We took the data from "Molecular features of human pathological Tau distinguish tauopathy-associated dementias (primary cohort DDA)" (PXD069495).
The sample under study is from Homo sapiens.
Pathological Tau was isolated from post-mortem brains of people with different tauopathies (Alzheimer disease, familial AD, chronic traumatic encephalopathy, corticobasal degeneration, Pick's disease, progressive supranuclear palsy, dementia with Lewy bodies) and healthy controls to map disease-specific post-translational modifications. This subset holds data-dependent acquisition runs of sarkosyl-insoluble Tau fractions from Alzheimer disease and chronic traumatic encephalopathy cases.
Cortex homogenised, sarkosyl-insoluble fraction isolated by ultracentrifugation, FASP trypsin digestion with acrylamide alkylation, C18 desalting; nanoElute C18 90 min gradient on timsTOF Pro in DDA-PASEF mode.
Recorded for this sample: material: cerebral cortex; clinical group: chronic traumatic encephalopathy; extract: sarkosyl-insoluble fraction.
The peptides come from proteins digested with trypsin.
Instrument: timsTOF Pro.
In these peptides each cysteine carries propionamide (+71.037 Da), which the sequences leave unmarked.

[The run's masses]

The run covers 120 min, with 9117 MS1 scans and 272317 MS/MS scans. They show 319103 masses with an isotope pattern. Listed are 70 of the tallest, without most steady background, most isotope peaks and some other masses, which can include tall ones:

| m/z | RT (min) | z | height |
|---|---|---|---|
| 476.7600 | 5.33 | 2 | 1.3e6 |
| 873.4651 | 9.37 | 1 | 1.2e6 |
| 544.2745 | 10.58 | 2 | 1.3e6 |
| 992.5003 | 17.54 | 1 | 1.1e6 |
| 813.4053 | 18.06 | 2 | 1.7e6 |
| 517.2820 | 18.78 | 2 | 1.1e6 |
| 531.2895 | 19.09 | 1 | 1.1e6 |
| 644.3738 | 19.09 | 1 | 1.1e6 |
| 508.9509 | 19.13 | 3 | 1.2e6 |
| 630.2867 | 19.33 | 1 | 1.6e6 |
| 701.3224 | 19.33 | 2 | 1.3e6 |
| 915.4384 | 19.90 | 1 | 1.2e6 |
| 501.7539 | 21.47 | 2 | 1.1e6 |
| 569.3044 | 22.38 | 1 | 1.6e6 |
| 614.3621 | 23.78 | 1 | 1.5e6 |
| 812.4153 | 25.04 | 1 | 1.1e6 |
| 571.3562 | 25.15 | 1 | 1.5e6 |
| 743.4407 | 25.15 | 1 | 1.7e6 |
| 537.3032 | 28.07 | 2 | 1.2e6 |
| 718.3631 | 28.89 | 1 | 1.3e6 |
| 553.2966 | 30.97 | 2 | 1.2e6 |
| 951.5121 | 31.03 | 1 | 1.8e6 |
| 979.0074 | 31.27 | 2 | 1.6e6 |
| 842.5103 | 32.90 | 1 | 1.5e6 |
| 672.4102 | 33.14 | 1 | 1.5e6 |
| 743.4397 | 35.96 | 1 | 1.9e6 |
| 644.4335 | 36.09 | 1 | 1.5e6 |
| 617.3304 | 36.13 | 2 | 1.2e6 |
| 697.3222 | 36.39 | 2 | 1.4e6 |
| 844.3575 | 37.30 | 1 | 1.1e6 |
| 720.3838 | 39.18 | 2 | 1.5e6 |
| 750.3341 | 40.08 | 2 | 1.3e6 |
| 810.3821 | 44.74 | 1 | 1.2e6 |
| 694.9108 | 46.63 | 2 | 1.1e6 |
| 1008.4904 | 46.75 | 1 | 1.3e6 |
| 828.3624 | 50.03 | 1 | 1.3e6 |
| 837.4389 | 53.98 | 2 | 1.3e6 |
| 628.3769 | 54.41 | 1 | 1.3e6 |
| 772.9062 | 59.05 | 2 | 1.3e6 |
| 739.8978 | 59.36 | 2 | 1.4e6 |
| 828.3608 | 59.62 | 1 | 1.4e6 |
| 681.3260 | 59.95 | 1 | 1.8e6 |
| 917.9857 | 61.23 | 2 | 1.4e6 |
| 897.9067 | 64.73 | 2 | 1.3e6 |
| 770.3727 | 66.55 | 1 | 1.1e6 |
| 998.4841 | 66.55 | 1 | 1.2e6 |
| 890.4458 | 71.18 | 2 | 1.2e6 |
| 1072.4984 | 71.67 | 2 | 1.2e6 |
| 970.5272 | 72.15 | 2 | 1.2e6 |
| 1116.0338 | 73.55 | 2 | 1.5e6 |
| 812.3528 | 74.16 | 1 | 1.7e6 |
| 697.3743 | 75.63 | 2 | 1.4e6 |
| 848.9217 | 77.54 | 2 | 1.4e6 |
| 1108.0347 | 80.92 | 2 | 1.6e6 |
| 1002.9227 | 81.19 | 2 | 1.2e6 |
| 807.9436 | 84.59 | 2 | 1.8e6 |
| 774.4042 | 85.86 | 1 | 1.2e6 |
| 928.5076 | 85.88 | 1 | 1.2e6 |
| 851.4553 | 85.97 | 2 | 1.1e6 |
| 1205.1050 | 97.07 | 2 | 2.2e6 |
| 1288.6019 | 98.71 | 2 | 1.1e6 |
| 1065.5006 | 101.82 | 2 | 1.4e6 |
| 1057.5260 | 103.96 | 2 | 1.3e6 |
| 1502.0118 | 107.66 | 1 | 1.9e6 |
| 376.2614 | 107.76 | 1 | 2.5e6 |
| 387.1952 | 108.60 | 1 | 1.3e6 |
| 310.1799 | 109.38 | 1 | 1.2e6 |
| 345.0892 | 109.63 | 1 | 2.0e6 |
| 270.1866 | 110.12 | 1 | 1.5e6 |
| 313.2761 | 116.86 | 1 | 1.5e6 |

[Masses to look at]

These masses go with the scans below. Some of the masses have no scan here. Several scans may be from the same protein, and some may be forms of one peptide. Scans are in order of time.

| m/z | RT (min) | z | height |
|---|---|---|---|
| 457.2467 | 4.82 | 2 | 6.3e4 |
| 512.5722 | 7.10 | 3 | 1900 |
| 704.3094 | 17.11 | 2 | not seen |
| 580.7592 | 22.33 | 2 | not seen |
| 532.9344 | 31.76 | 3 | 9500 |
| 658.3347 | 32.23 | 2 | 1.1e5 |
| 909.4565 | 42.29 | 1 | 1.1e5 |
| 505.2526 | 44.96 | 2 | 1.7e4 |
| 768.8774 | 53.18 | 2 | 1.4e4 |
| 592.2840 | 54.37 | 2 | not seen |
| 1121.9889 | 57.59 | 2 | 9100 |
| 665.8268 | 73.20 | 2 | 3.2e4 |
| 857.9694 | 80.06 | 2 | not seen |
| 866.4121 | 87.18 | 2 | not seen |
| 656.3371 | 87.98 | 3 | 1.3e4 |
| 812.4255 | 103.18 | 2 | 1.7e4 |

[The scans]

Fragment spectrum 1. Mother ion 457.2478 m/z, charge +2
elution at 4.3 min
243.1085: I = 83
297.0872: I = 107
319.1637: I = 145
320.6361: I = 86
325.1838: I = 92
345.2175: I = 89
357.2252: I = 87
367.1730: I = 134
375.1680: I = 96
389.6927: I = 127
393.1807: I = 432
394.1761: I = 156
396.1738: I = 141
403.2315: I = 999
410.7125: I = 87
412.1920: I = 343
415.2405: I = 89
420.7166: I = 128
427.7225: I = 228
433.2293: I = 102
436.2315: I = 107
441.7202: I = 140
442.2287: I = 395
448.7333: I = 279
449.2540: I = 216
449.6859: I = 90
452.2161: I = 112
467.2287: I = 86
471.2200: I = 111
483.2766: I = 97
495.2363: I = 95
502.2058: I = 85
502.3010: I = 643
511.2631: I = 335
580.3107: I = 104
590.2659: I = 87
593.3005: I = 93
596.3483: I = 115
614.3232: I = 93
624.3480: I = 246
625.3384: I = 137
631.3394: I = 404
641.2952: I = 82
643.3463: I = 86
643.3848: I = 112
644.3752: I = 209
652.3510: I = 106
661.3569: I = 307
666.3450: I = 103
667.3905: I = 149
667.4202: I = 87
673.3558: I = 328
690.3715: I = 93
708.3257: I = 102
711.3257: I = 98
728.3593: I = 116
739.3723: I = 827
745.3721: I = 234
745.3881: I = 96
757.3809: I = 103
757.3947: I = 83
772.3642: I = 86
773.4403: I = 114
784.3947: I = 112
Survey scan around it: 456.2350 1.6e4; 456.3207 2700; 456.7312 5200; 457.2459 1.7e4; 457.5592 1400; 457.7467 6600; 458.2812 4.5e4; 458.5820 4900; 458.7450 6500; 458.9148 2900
Match: unknown

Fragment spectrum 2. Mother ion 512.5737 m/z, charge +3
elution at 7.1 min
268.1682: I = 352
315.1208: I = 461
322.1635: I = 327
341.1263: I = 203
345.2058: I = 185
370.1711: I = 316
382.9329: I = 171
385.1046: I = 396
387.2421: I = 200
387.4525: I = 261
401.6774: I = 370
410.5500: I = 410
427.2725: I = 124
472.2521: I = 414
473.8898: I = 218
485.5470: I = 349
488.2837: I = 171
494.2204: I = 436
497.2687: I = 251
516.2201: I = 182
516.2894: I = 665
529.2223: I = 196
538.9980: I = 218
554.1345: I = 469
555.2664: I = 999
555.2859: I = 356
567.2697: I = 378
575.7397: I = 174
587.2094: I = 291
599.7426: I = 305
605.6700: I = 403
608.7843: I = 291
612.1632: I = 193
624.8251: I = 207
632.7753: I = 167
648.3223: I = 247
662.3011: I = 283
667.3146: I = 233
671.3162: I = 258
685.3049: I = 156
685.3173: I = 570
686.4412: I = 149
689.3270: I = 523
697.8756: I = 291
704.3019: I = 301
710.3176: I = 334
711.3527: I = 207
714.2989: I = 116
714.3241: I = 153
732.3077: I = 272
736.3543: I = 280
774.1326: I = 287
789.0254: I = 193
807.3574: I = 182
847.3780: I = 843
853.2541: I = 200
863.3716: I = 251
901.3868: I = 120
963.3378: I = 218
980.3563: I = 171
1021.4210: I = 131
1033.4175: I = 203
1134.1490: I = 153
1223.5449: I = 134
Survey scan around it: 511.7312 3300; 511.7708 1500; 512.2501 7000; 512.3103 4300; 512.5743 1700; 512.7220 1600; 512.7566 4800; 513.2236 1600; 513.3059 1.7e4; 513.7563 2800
Match: KGVTECYECHPK
Estimated confidence: 0.85
Lower-ranked matches: n/a
Source protein: SUMO-activating enzyme subunit 2 (UBA2, Q9UBT2)
Peak labels: b3-NH3 (268.1682), b5-H2O (497.2687), y4 (555.2664), y8++ (575.7397), b6-H2O (671.3162), b6 (689.3270), y11++ (704.3019), y6 (847.3780), y7 (1021.4210)

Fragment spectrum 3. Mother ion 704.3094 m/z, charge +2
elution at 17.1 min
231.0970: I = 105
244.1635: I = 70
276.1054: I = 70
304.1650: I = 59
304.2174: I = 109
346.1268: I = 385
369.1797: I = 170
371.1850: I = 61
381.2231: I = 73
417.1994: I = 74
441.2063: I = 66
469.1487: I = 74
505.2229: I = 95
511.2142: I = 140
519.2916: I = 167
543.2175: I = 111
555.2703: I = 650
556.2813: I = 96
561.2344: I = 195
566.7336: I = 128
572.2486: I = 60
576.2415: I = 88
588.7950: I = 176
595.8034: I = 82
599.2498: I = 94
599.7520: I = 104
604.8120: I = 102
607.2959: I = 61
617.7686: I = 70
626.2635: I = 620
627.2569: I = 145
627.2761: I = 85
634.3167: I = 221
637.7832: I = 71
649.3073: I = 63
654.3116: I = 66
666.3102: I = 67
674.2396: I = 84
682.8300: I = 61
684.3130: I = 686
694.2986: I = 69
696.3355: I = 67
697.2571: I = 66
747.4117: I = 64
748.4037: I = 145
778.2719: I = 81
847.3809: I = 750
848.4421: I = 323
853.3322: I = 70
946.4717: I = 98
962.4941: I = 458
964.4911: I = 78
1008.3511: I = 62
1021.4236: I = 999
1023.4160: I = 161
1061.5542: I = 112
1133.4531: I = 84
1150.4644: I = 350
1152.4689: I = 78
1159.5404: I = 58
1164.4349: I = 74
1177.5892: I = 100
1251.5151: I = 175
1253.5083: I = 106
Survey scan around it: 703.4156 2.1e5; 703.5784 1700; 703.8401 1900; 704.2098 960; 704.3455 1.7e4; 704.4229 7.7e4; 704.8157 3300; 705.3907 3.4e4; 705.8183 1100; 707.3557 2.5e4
Relative to scan 2, this peptide measures about 128.10 Da lighter. Recurring here: that scan's y4, y6 and y7. Shifted by that mass: that scan's b6 to 561.2344 (b5 here).
Match: GVTECYECHPK
Estimated confidence: 0.99
Lower-ranked matches: n/a
Source protein: SUMO-activating enzyme subunit 2 (UBA2, Q9UBT2)
Peak labels: int(TE) (231.0970), y2 (244.1635), b4-H2O (369.1797), y3 (381.2231), y7++ (511.2142), b5-H2O (543.2175), y4 (555.2703), b5 (561.2344), y8-H2O++ (566.7336), y9++ (626.2635), y5-H2O (666.3102), y5 (684.3130), y6 (847.3809), b7 (853.3322), y7 (1021.4236), y8-NH3 (1133.4531), y8 (1150.4644), b9 (1164.4349), y9 (1251.5151)

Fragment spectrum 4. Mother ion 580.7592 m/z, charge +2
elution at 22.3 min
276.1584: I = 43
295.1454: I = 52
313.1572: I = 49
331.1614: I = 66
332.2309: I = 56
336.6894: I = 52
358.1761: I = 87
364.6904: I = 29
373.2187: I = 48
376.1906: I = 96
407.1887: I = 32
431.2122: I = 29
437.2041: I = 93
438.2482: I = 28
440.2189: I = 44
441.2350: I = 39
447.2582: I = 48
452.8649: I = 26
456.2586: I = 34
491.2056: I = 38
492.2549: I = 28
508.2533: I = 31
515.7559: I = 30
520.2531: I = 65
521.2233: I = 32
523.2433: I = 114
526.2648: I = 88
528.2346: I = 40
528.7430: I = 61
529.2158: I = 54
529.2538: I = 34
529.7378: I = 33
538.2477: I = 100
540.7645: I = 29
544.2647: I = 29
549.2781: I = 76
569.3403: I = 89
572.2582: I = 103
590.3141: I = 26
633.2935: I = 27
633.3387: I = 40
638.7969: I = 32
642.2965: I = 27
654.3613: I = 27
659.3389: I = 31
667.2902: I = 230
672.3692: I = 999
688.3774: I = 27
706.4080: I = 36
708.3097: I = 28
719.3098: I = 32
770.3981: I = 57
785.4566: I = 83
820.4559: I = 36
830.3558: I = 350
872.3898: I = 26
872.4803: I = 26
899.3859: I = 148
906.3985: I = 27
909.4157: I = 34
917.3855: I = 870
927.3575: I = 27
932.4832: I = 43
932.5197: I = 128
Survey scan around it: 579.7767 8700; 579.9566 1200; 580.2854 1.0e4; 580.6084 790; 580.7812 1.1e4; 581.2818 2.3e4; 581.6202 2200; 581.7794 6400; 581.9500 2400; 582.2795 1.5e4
Match: DKSYETMMR
Estimated confidence: 0.99
Lower-ranked matches: n/a
Source protein: Receptor expression-enhancing protein 2 (REEP2, Q9BRK0)
Peak labels: b3 (331.1614), y3 (437.2041), y4-NH3 (521.2233), y8++ (523.2433), y4 (538.2477), y5 (667.2902), y6 (830.3558), y7 (917.3855)

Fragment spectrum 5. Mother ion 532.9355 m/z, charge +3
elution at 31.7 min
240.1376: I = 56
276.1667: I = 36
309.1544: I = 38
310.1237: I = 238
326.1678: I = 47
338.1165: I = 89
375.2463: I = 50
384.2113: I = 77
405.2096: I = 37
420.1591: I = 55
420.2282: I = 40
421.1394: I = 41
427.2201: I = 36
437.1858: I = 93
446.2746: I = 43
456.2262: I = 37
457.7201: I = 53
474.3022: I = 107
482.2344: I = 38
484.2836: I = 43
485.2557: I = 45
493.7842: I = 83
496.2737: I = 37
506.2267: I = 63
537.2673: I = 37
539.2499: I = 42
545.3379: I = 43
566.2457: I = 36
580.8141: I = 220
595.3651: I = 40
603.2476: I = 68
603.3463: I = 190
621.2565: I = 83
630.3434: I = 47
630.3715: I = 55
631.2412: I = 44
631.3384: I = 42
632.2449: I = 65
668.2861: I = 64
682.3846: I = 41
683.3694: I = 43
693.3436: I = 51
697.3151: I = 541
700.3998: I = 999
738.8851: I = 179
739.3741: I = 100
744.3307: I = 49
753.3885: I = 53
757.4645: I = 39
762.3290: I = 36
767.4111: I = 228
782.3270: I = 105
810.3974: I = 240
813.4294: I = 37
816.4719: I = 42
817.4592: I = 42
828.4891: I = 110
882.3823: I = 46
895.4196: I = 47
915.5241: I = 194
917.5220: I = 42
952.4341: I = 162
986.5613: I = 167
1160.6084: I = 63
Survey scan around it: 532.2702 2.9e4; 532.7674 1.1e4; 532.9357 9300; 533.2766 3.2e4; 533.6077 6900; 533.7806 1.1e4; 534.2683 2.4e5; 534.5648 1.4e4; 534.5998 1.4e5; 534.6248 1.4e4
Match: CYVCASKPEVTVR
Estimated confidence: 0.99
Lower-ranked matches: n/a
Source protein: SUMO-activating enzyme subunit 2 (UBA2, Q9UBT2)
Peak labels: a2 (310.1237), int(PEV) (326.1678), b2 (338.1165), int(PEVT) (427.2201), b3 (437.1858), y4 (474.3022), y9++ (493.7842), y10++ (580.8141), y5 (603.3463), y11++ (630.3434), y6-H2O (682.3846), y6-NH3 (683.3694), y6 (700.3998), y7 (828.4891), y8 (915.5241), y9 (986.5613), y10 (1160.6084)

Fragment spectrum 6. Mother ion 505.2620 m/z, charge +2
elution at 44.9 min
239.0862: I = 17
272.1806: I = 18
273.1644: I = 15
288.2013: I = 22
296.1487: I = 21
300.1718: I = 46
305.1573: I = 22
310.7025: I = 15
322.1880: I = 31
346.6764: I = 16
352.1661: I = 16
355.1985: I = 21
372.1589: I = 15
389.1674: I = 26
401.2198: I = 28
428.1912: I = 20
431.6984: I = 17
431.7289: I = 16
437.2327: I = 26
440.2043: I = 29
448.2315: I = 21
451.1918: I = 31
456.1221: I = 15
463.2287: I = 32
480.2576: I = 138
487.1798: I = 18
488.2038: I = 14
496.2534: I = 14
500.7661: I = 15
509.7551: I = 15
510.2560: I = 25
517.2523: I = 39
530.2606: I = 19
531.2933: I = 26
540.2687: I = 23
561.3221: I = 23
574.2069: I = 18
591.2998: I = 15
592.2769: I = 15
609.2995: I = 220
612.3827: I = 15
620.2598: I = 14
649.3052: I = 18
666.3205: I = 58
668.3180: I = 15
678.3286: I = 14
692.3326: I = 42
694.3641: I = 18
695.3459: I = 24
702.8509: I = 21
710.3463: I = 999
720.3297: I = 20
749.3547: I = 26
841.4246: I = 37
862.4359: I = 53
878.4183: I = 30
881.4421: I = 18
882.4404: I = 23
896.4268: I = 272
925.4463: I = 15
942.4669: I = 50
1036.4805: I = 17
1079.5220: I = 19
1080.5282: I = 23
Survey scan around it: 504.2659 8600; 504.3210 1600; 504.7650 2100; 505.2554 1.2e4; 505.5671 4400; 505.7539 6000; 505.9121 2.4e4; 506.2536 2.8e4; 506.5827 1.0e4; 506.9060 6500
Match: IWTESAFR
Estimated confidence: 0.99
Lower-ranked matches: n/a
Source protein: Large ribosomal subunit protein uL4 (RPL4, P36578)
Peak labels: y5-H2O++ (296.1487), b2 (300.1718), y5++ (305.1573), y2 (322.1880), y6-H2O++ (346.6764), int(TESA) (389.1674), b3 (401.2198), y7-NH3++ (440.2043), y4-NH3 (463.2287), y4 (480.2576), precursor-H2O++ (496.2534), b4 (530.2606), y5-NH3 (592.2769), y5 (609.2995), y6-H2O (692.3326), y6 (710.3463), y7-H2O (878.4183), y7 (896.4268)

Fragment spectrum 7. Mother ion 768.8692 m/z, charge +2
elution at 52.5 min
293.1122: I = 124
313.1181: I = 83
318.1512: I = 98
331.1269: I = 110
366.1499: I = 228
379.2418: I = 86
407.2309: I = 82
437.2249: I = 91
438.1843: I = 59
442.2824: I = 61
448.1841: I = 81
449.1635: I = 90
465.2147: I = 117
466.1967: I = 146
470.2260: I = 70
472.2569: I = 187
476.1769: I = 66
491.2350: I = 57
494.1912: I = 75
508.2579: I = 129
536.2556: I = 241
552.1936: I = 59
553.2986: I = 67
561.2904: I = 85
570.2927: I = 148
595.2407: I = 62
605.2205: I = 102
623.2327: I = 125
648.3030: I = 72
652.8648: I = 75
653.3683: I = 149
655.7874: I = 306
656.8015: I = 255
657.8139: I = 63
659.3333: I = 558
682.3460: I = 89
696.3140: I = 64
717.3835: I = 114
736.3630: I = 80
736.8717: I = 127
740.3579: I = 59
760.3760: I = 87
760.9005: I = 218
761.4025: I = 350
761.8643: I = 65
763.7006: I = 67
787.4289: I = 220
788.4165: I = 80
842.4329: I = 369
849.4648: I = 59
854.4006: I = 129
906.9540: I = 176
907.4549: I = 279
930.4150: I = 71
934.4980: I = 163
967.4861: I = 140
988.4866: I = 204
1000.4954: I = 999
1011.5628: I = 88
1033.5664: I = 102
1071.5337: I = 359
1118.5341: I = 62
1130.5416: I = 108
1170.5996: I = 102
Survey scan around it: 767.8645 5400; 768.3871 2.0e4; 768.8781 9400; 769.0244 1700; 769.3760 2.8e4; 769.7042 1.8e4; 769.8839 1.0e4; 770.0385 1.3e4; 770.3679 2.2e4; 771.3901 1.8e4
Match: FAM(ox)VAPDVQIEDGK isolated at M+1
Estimated confidence: 0.35
Lower-ranked matches: n/a
Source protein: SUMO-activating enzyme subunit 2 (UBA2, Q9UBT2), if the peptide is right
Peak labels: int(AM(ox)V) (318.1512), b3 (366.1499), a4 (437.2249), b4 (465.2147), b5-CH4SO (472.2569), a5 (508.2579), b5 (536.2556), int(PDVQI) (553.2986), y5 (561.2904), y12++ (659.3333), int(PDVQIE) (682.3460), y7 (788.4165), y9 (1000.4954), y10 (1071.5337), y11 (1170.5996)

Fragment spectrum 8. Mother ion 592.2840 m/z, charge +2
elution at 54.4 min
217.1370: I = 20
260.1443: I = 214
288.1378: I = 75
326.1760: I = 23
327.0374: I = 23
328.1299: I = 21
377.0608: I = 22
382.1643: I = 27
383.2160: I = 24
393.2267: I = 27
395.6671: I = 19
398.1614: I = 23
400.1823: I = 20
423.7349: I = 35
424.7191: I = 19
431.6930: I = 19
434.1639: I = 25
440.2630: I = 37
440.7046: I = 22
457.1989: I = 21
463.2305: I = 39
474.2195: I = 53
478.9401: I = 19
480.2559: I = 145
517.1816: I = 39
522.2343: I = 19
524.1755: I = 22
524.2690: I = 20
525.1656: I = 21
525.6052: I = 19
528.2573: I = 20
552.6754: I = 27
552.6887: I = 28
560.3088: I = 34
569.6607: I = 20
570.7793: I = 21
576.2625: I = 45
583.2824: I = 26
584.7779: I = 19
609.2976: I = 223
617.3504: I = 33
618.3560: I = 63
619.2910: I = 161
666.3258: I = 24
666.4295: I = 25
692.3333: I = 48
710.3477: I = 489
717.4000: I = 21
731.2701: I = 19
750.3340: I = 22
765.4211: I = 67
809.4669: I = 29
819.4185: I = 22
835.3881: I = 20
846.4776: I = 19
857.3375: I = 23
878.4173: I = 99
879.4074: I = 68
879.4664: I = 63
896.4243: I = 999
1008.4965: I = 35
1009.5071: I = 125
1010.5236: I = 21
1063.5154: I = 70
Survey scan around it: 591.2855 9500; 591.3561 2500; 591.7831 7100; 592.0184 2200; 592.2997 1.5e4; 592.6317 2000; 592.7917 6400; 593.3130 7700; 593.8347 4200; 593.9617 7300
Relative to scan 6, this peptide measures about 174.04 Da heavier. Shared peaks include that scan's y4, y5, y6 and y7. Shifted by that mass: scan 6's b2 to 474.2195 (b3 here).
Match: CIWTESAFR
Estimated confidence: 0.99
Lower-ranked matches: n/a
Source protein: Large ribosomal subunit protein uL4 (RPL4, P36578)
Peak labels: a2 (260.1443), b2 (288.1378), y3 (393.2267), y4-NH3 (463.2305), b3 (474.2195), y4 (480.2559), precursor-H2O++ (583.2824), y5 (609.2976), y6-H2O (692.3333), y6 (710.3477), y7-H2O (878.4173), y7-NH3 (879.4074), y7 (896.4243), y8 (1009.5071)

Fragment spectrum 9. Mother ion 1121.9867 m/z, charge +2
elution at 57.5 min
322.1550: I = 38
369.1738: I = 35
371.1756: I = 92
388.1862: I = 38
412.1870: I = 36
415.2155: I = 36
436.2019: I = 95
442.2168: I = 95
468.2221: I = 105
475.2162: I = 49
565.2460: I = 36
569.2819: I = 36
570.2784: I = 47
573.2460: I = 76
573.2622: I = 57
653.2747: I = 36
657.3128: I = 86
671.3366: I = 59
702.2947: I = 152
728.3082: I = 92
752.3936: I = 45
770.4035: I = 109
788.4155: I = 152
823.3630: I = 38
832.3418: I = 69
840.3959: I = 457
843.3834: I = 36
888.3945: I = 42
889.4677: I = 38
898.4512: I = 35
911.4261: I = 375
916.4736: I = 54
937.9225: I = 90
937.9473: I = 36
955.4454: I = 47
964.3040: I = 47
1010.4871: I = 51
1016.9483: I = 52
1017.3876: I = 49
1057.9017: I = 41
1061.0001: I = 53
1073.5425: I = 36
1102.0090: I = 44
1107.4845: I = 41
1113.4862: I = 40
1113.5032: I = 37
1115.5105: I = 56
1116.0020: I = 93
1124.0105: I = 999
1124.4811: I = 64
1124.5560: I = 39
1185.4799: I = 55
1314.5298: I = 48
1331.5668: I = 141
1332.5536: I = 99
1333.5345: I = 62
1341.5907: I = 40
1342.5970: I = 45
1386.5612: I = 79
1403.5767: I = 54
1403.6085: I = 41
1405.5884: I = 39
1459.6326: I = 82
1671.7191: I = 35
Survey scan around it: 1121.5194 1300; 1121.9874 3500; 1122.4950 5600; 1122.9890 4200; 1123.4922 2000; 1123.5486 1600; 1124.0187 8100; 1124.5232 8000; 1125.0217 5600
Match: CPVAMEEADDTVAPSSTFCK
Estimated confidence: 0.99
Lower-ranked matches: n/a
Source protein: Beta-arrestin-1 (ARRB1, P49407)
Peak labels: b3 (371.1756), b4 (442.2168), y3 (468.2221), y4 (569.2819), b5 (573.2460), b6 (702.2947), y7-NH3 (823.3630), y7 (840.3959), y8 (911.4261), y9 (1010.4871), b9 (1017.3876), precursor-NH3++ (1113.4862), b12-H2O (1314.5298), b12 (1332.5536), y12 (1341.5907), y12 13C (1342.5970), b13 (1403.5767)

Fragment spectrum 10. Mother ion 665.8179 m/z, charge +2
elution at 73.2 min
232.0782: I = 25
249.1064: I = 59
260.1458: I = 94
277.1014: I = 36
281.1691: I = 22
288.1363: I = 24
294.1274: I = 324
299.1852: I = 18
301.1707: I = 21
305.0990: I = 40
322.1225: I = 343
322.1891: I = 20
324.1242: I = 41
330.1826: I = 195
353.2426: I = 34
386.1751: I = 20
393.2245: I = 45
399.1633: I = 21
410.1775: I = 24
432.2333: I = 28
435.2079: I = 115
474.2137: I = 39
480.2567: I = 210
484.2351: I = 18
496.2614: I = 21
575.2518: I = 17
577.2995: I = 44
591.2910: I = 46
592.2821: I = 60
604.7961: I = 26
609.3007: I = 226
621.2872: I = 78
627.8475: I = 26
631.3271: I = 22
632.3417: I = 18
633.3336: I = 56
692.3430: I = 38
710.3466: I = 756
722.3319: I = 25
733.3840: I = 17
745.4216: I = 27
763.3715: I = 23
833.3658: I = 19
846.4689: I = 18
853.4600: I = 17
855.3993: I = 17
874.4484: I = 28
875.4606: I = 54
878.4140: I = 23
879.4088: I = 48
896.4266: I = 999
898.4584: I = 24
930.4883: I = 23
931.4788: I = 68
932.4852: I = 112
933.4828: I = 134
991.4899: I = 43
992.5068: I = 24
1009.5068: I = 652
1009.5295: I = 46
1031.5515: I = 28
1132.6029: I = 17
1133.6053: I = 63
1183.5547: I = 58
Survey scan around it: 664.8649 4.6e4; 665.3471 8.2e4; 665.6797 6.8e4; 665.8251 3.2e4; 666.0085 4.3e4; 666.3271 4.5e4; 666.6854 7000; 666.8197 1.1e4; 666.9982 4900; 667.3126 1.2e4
Against scan 8, this peptide measures about 147.07 Da heavier. Recurring here: scan 8's y3, y4, y5, y6, y7 and y8. Shifted by that mass: scan 8's b2 to 435.2079 (b3 here), b3 to 621.2872 (b4 here).
Match: FCIWTESAFR
Estimated confidence: 0.99
Lower-ranked matches: n/a
Source protein: Large ribosomal subunit protein uL4 (RPL4, P36578)
Peak labels: int(CI) (288.1363), a2 (294.1274), b2 (322.1225), y2 (322.1891), y3 (393.2245), b3 (435.2079), int(CIW) (474.2137), y4 (480.2567), y5-H2O (591.2910), y9++ (592.2821), y5 (609.3007), b4 (621.2872), y6-H2O (692.3430), y6 (710.3466), b5 (722.3319), b6-H2O (833.3658), y7-H2O (878.4140), y7-NH3 (879.4088), y7 (896.4266), y8-H2O (991.4899), y8 (1009.5068), y9 (1183.5547)

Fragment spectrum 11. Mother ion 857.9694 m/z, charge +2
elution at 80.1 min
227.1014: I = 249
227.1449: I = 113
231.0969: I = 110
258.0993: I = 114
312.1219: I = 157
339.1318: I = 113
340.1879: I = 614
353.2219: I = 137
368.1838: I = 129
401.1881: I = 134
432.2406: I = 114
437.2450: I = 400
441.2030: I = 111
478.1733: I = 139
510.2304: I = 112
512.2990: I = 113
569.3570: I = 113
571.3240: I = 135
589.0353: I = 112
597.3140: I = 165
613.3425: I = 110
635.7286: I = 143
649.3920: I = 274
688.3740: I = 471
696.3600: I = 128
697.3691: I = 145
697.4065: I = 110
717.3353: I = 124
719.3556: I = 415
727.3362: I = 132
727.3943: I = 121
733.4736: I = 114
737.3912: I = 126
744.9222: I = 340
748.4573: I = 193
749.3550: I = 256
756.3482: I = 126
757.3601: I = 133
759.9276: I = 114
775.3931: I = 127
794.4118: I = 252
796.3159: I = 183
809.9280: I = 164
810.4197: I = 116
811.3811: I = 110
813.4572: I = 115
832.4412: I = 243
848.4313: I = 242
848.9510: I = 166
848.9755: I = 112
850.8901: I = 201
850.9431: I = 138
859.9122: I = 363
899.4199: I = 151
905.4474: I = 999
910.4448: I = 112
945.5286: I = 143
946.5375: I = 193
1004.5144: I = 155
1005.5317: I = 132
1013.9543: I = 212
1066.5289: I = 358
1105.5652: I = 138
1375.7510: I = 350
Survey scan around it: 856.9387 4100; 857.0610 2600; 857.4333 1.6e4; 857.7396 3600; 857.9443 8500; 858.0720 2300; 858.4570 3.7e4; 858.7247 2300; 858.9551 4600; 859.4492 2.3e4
Match: PELPLVVEDKVEGYK
Estimated confidence: 0.35
Lower-ranked matches: n/a
Source protein: Large ribosomal subunit protein uL4 (RPL4, P36578), if the peptide is right
Peak labels: b2 (227.1014), b3 (340.1879), b4 (437.2450), b6 (649.3920), y12++ (688.3740), y13++ (744.9222), b7 (748.4573), precursor-H2O++ (848.9510), y9 (1066.5289), y12 (1375.7510)

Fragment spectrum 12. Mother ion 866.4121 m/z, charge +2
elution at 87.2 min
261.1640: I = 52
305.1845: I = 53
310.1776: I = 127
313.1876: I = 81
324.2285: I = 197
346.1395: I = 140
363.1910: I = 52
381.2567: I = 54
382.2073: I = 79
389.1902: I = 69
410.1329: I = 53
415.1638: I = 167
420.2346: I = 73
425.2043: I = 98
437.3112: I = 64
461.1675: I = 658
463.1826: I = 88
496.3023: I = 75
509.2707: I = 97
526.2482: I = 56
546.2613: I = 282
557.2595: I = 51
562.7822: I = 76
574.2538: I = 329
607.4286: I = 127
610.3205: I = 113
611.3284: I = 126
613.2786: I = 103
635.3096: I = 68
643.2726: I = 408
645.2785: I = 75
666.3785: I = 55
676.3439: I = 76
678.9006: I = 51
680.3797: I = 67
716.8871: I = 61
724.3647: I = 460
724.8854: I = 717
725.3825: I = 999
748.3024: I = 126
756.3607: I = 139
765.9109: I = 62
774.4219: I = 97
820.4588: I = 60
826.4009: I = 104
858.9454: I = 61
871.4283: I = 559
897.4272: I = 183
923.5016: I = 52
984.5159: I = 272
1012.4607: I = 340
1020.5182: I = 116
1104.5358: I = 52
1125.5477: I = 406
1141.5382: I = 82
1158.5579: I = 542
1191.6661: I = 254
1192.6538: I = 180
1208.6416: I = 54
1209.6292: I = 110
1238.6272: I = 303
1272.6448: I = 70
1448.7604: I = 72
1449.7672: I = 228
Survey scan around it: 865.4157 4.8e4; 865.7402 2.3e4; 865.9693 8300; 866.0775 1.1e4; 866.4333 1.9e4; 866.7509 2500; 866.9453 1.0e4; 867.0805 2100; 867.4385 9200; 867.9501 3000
Match: (pyro)-QYADICLFNTAQYK
Estimated confidence: 0.99
Lower-ranked matches: n/a
Source protein: Beta-arrestin-1 (ARRB1, P49407)
Peak labels: y2 (310.1776), b3 (346.1395), b4 (461.1675), y4 (509.2707), b5 (574.2538), y5 (610.3205), y6 (724.3647), b6 (748.3024), y7 (871.4283), y8 (984.5159), y9-NH3 (1141.5382), y9 (1158.5579)
Probably co-isolated: AIVPILLDANVSTYDK [z=2] - y3 (425.2043), y4 (526.2482), y7 (826.4009), y8 (897.4272), y9 (1012.4607), y10 (1125.5477), y11 (1238.6272), y13 (1448.7604)

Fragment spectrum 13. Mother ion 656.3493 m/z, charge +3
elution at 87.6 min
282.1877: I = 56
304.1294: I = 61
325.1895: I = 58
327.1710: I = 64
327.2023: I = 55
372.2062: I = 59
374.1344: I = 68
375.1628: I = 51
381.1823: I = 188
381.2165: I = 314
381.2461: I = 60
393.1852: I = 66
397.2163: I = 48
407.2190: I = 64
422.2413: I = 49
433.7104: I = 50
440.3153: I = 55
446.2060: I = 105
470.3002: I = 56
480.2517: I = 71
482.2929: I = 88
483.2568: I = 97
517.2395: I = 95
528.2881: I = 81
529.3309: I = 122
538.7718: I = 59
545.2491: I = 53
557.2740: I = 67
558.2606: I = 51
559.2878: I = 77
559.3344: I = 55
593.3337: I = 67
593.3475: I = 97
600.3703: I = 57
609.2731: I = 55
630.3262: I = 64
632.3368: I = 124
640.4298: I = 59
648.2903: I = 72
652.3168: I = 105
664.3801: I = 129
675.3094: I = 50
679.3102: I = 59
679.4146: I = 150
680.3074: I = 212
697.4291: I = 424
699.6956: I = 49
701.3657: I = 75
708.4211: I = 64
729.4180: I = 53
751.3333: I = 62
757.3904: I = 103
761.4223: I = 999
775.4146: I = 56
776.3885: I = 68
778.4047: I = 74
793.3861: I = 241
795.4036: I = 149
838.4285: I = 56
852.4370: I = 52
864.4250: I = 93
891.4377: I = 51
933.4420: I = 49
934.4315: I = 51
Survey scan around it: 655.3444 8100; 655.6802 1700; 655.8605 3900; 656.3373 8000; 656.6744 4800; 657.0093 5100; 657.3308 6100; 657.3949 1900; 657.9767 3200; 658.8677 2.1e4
Match: YAICSALAASALPALVM(ox)SK
Estimated confidence: 0.99
Lower-ranked matches: n/a
Source protein: Large ribosomal subunit protein uL4 (RPL4, P36578)
Peak labels: int(ALAA) (327.2023), y7-H2O++ (372.2062), y3 (381.1823), y7++ (381.2165), int(AICS) (446.2060), y4 (480.2517), int(PALVM(ox)) (528.2881), y5 (593.3337), y6-CH4SO (600.3703), b5 (609.2731), a6 (652.3168), y6 (664.3801), b6 (680.3074), y7-CH4SO (697.4291), y7 (761.4223), b7 (793.3861), b8 (864.4250)

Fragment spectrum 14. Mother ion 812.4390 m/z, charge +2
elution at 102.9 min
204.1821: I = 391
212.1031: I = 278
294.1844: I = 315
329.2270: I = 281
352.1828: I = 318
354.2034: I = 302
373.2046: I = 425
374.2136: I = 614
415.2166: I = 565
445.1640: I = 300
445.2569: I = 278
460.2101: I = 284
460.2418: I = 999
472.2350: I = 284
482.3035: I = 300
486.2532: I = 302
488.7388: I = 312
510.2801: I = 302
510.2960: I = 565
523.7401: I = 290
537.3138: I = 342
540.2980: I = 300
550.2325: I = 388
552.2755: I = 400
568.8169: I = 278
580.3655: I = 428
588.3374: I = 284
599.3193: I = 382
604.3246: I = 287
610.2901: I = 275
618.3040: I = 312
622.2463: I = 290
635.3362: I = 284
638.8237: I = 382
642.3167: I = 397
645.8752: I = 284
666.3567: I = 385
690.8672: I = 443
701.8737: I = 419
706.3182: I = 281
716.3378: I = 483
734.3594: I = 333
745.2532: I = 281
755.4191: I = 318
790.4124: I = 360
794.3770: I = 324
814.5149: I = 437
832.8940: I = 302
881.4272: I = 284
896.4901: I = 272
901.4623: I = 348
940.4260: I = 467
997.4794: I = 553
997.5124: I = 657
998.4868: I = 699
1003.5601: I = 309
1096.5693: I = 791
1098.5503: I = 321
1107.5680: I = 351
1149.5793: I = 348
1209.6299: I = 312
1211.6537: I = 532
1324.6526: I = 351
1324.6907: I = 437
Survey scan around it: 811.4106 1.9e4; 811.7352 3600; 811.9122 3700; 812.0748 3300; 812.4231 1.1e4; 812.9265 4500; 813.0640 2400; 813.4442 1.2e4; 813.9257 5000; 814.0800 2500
Match: SVLDLVNYFLSPEK
Estimated confidence: 0.90
Lower-ranked matches: n/a
Source protein: Ubiquitin carboxyl-terminal hydrolase 35 (USP35, Q9P2H5)
Peak labels: y3 (373.2046), b4 (415.2166), y4 (460.2418), b5-H2O (510.2960), y8 (997.5124), y9 (1096.5693), y10 (1209.6299), y11 (1324.6907)

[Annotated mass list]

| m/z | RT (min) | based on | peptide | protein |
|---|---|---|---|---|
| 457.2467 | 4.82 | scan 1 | not assigned | - |
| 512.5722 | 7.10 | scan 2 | KGVTECYECHPK | UBA2 |
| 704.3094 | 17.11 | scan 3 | GVTECYECHPK | UBA2 |
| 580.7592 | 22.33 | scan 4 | DKSYETMMR | REEP2 |
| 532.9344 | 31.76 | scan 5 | CYVCASKPEVTVR | UBA2 |
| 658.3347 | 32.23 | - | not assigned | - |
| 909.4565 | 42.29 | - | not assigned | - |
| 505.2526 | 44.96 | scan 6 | IWTESAFR | RPL4 |
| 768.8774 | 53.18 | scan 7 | FAM(ox)VAPDVQIEDGK isolated at M+1 (only a guess) | UBA2, if the peptide is right |
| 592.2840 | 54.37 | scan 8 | CIWTESAFR | RPL4 |
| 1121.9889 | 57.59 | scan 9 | CPVAMEEADDTVAPSSTFCK | ARRB1 |
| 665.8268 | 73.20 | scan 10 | FCIWTESAFR | RPL4 |
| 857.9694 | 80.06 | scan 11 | PELPLVVEDKVEGYK (only a guess) | RPL4, if the peptide is right |
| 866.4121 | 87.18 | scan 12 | (pyro)-QYADICLFNTAQYK | ARRB1 |
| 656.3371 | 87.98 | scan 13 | YAICSALAASALPALVM(ox)SK | RPL4 |
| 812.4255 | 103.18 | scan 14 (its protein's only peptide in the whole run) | SVLDLVNYFLSPEK | USP35 (rests on one peptide) |

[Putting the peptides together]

- Scans 2, 3 and 5: 3 peptides of SUMO-activating enzyme subunit 2 (UBA2, Q9UBT2). These scans cover residues 153-164 and 441-453 of its 640 residues. Scan 7 may belong here too.
- Scans 6, 8, 10 and 13: 4 peptides of Large ribosomal subunit protein uL4 (RPL4, P36578). These scans cover residues 122-140 and 249-258 of its 427 residues. Scan 11 may belong here too.
- Scans 9 and 12: 2 peptides of Beta-arrestin-1 (ARRB1, P49407). These scans cover residues 237-270 of its 418 residues.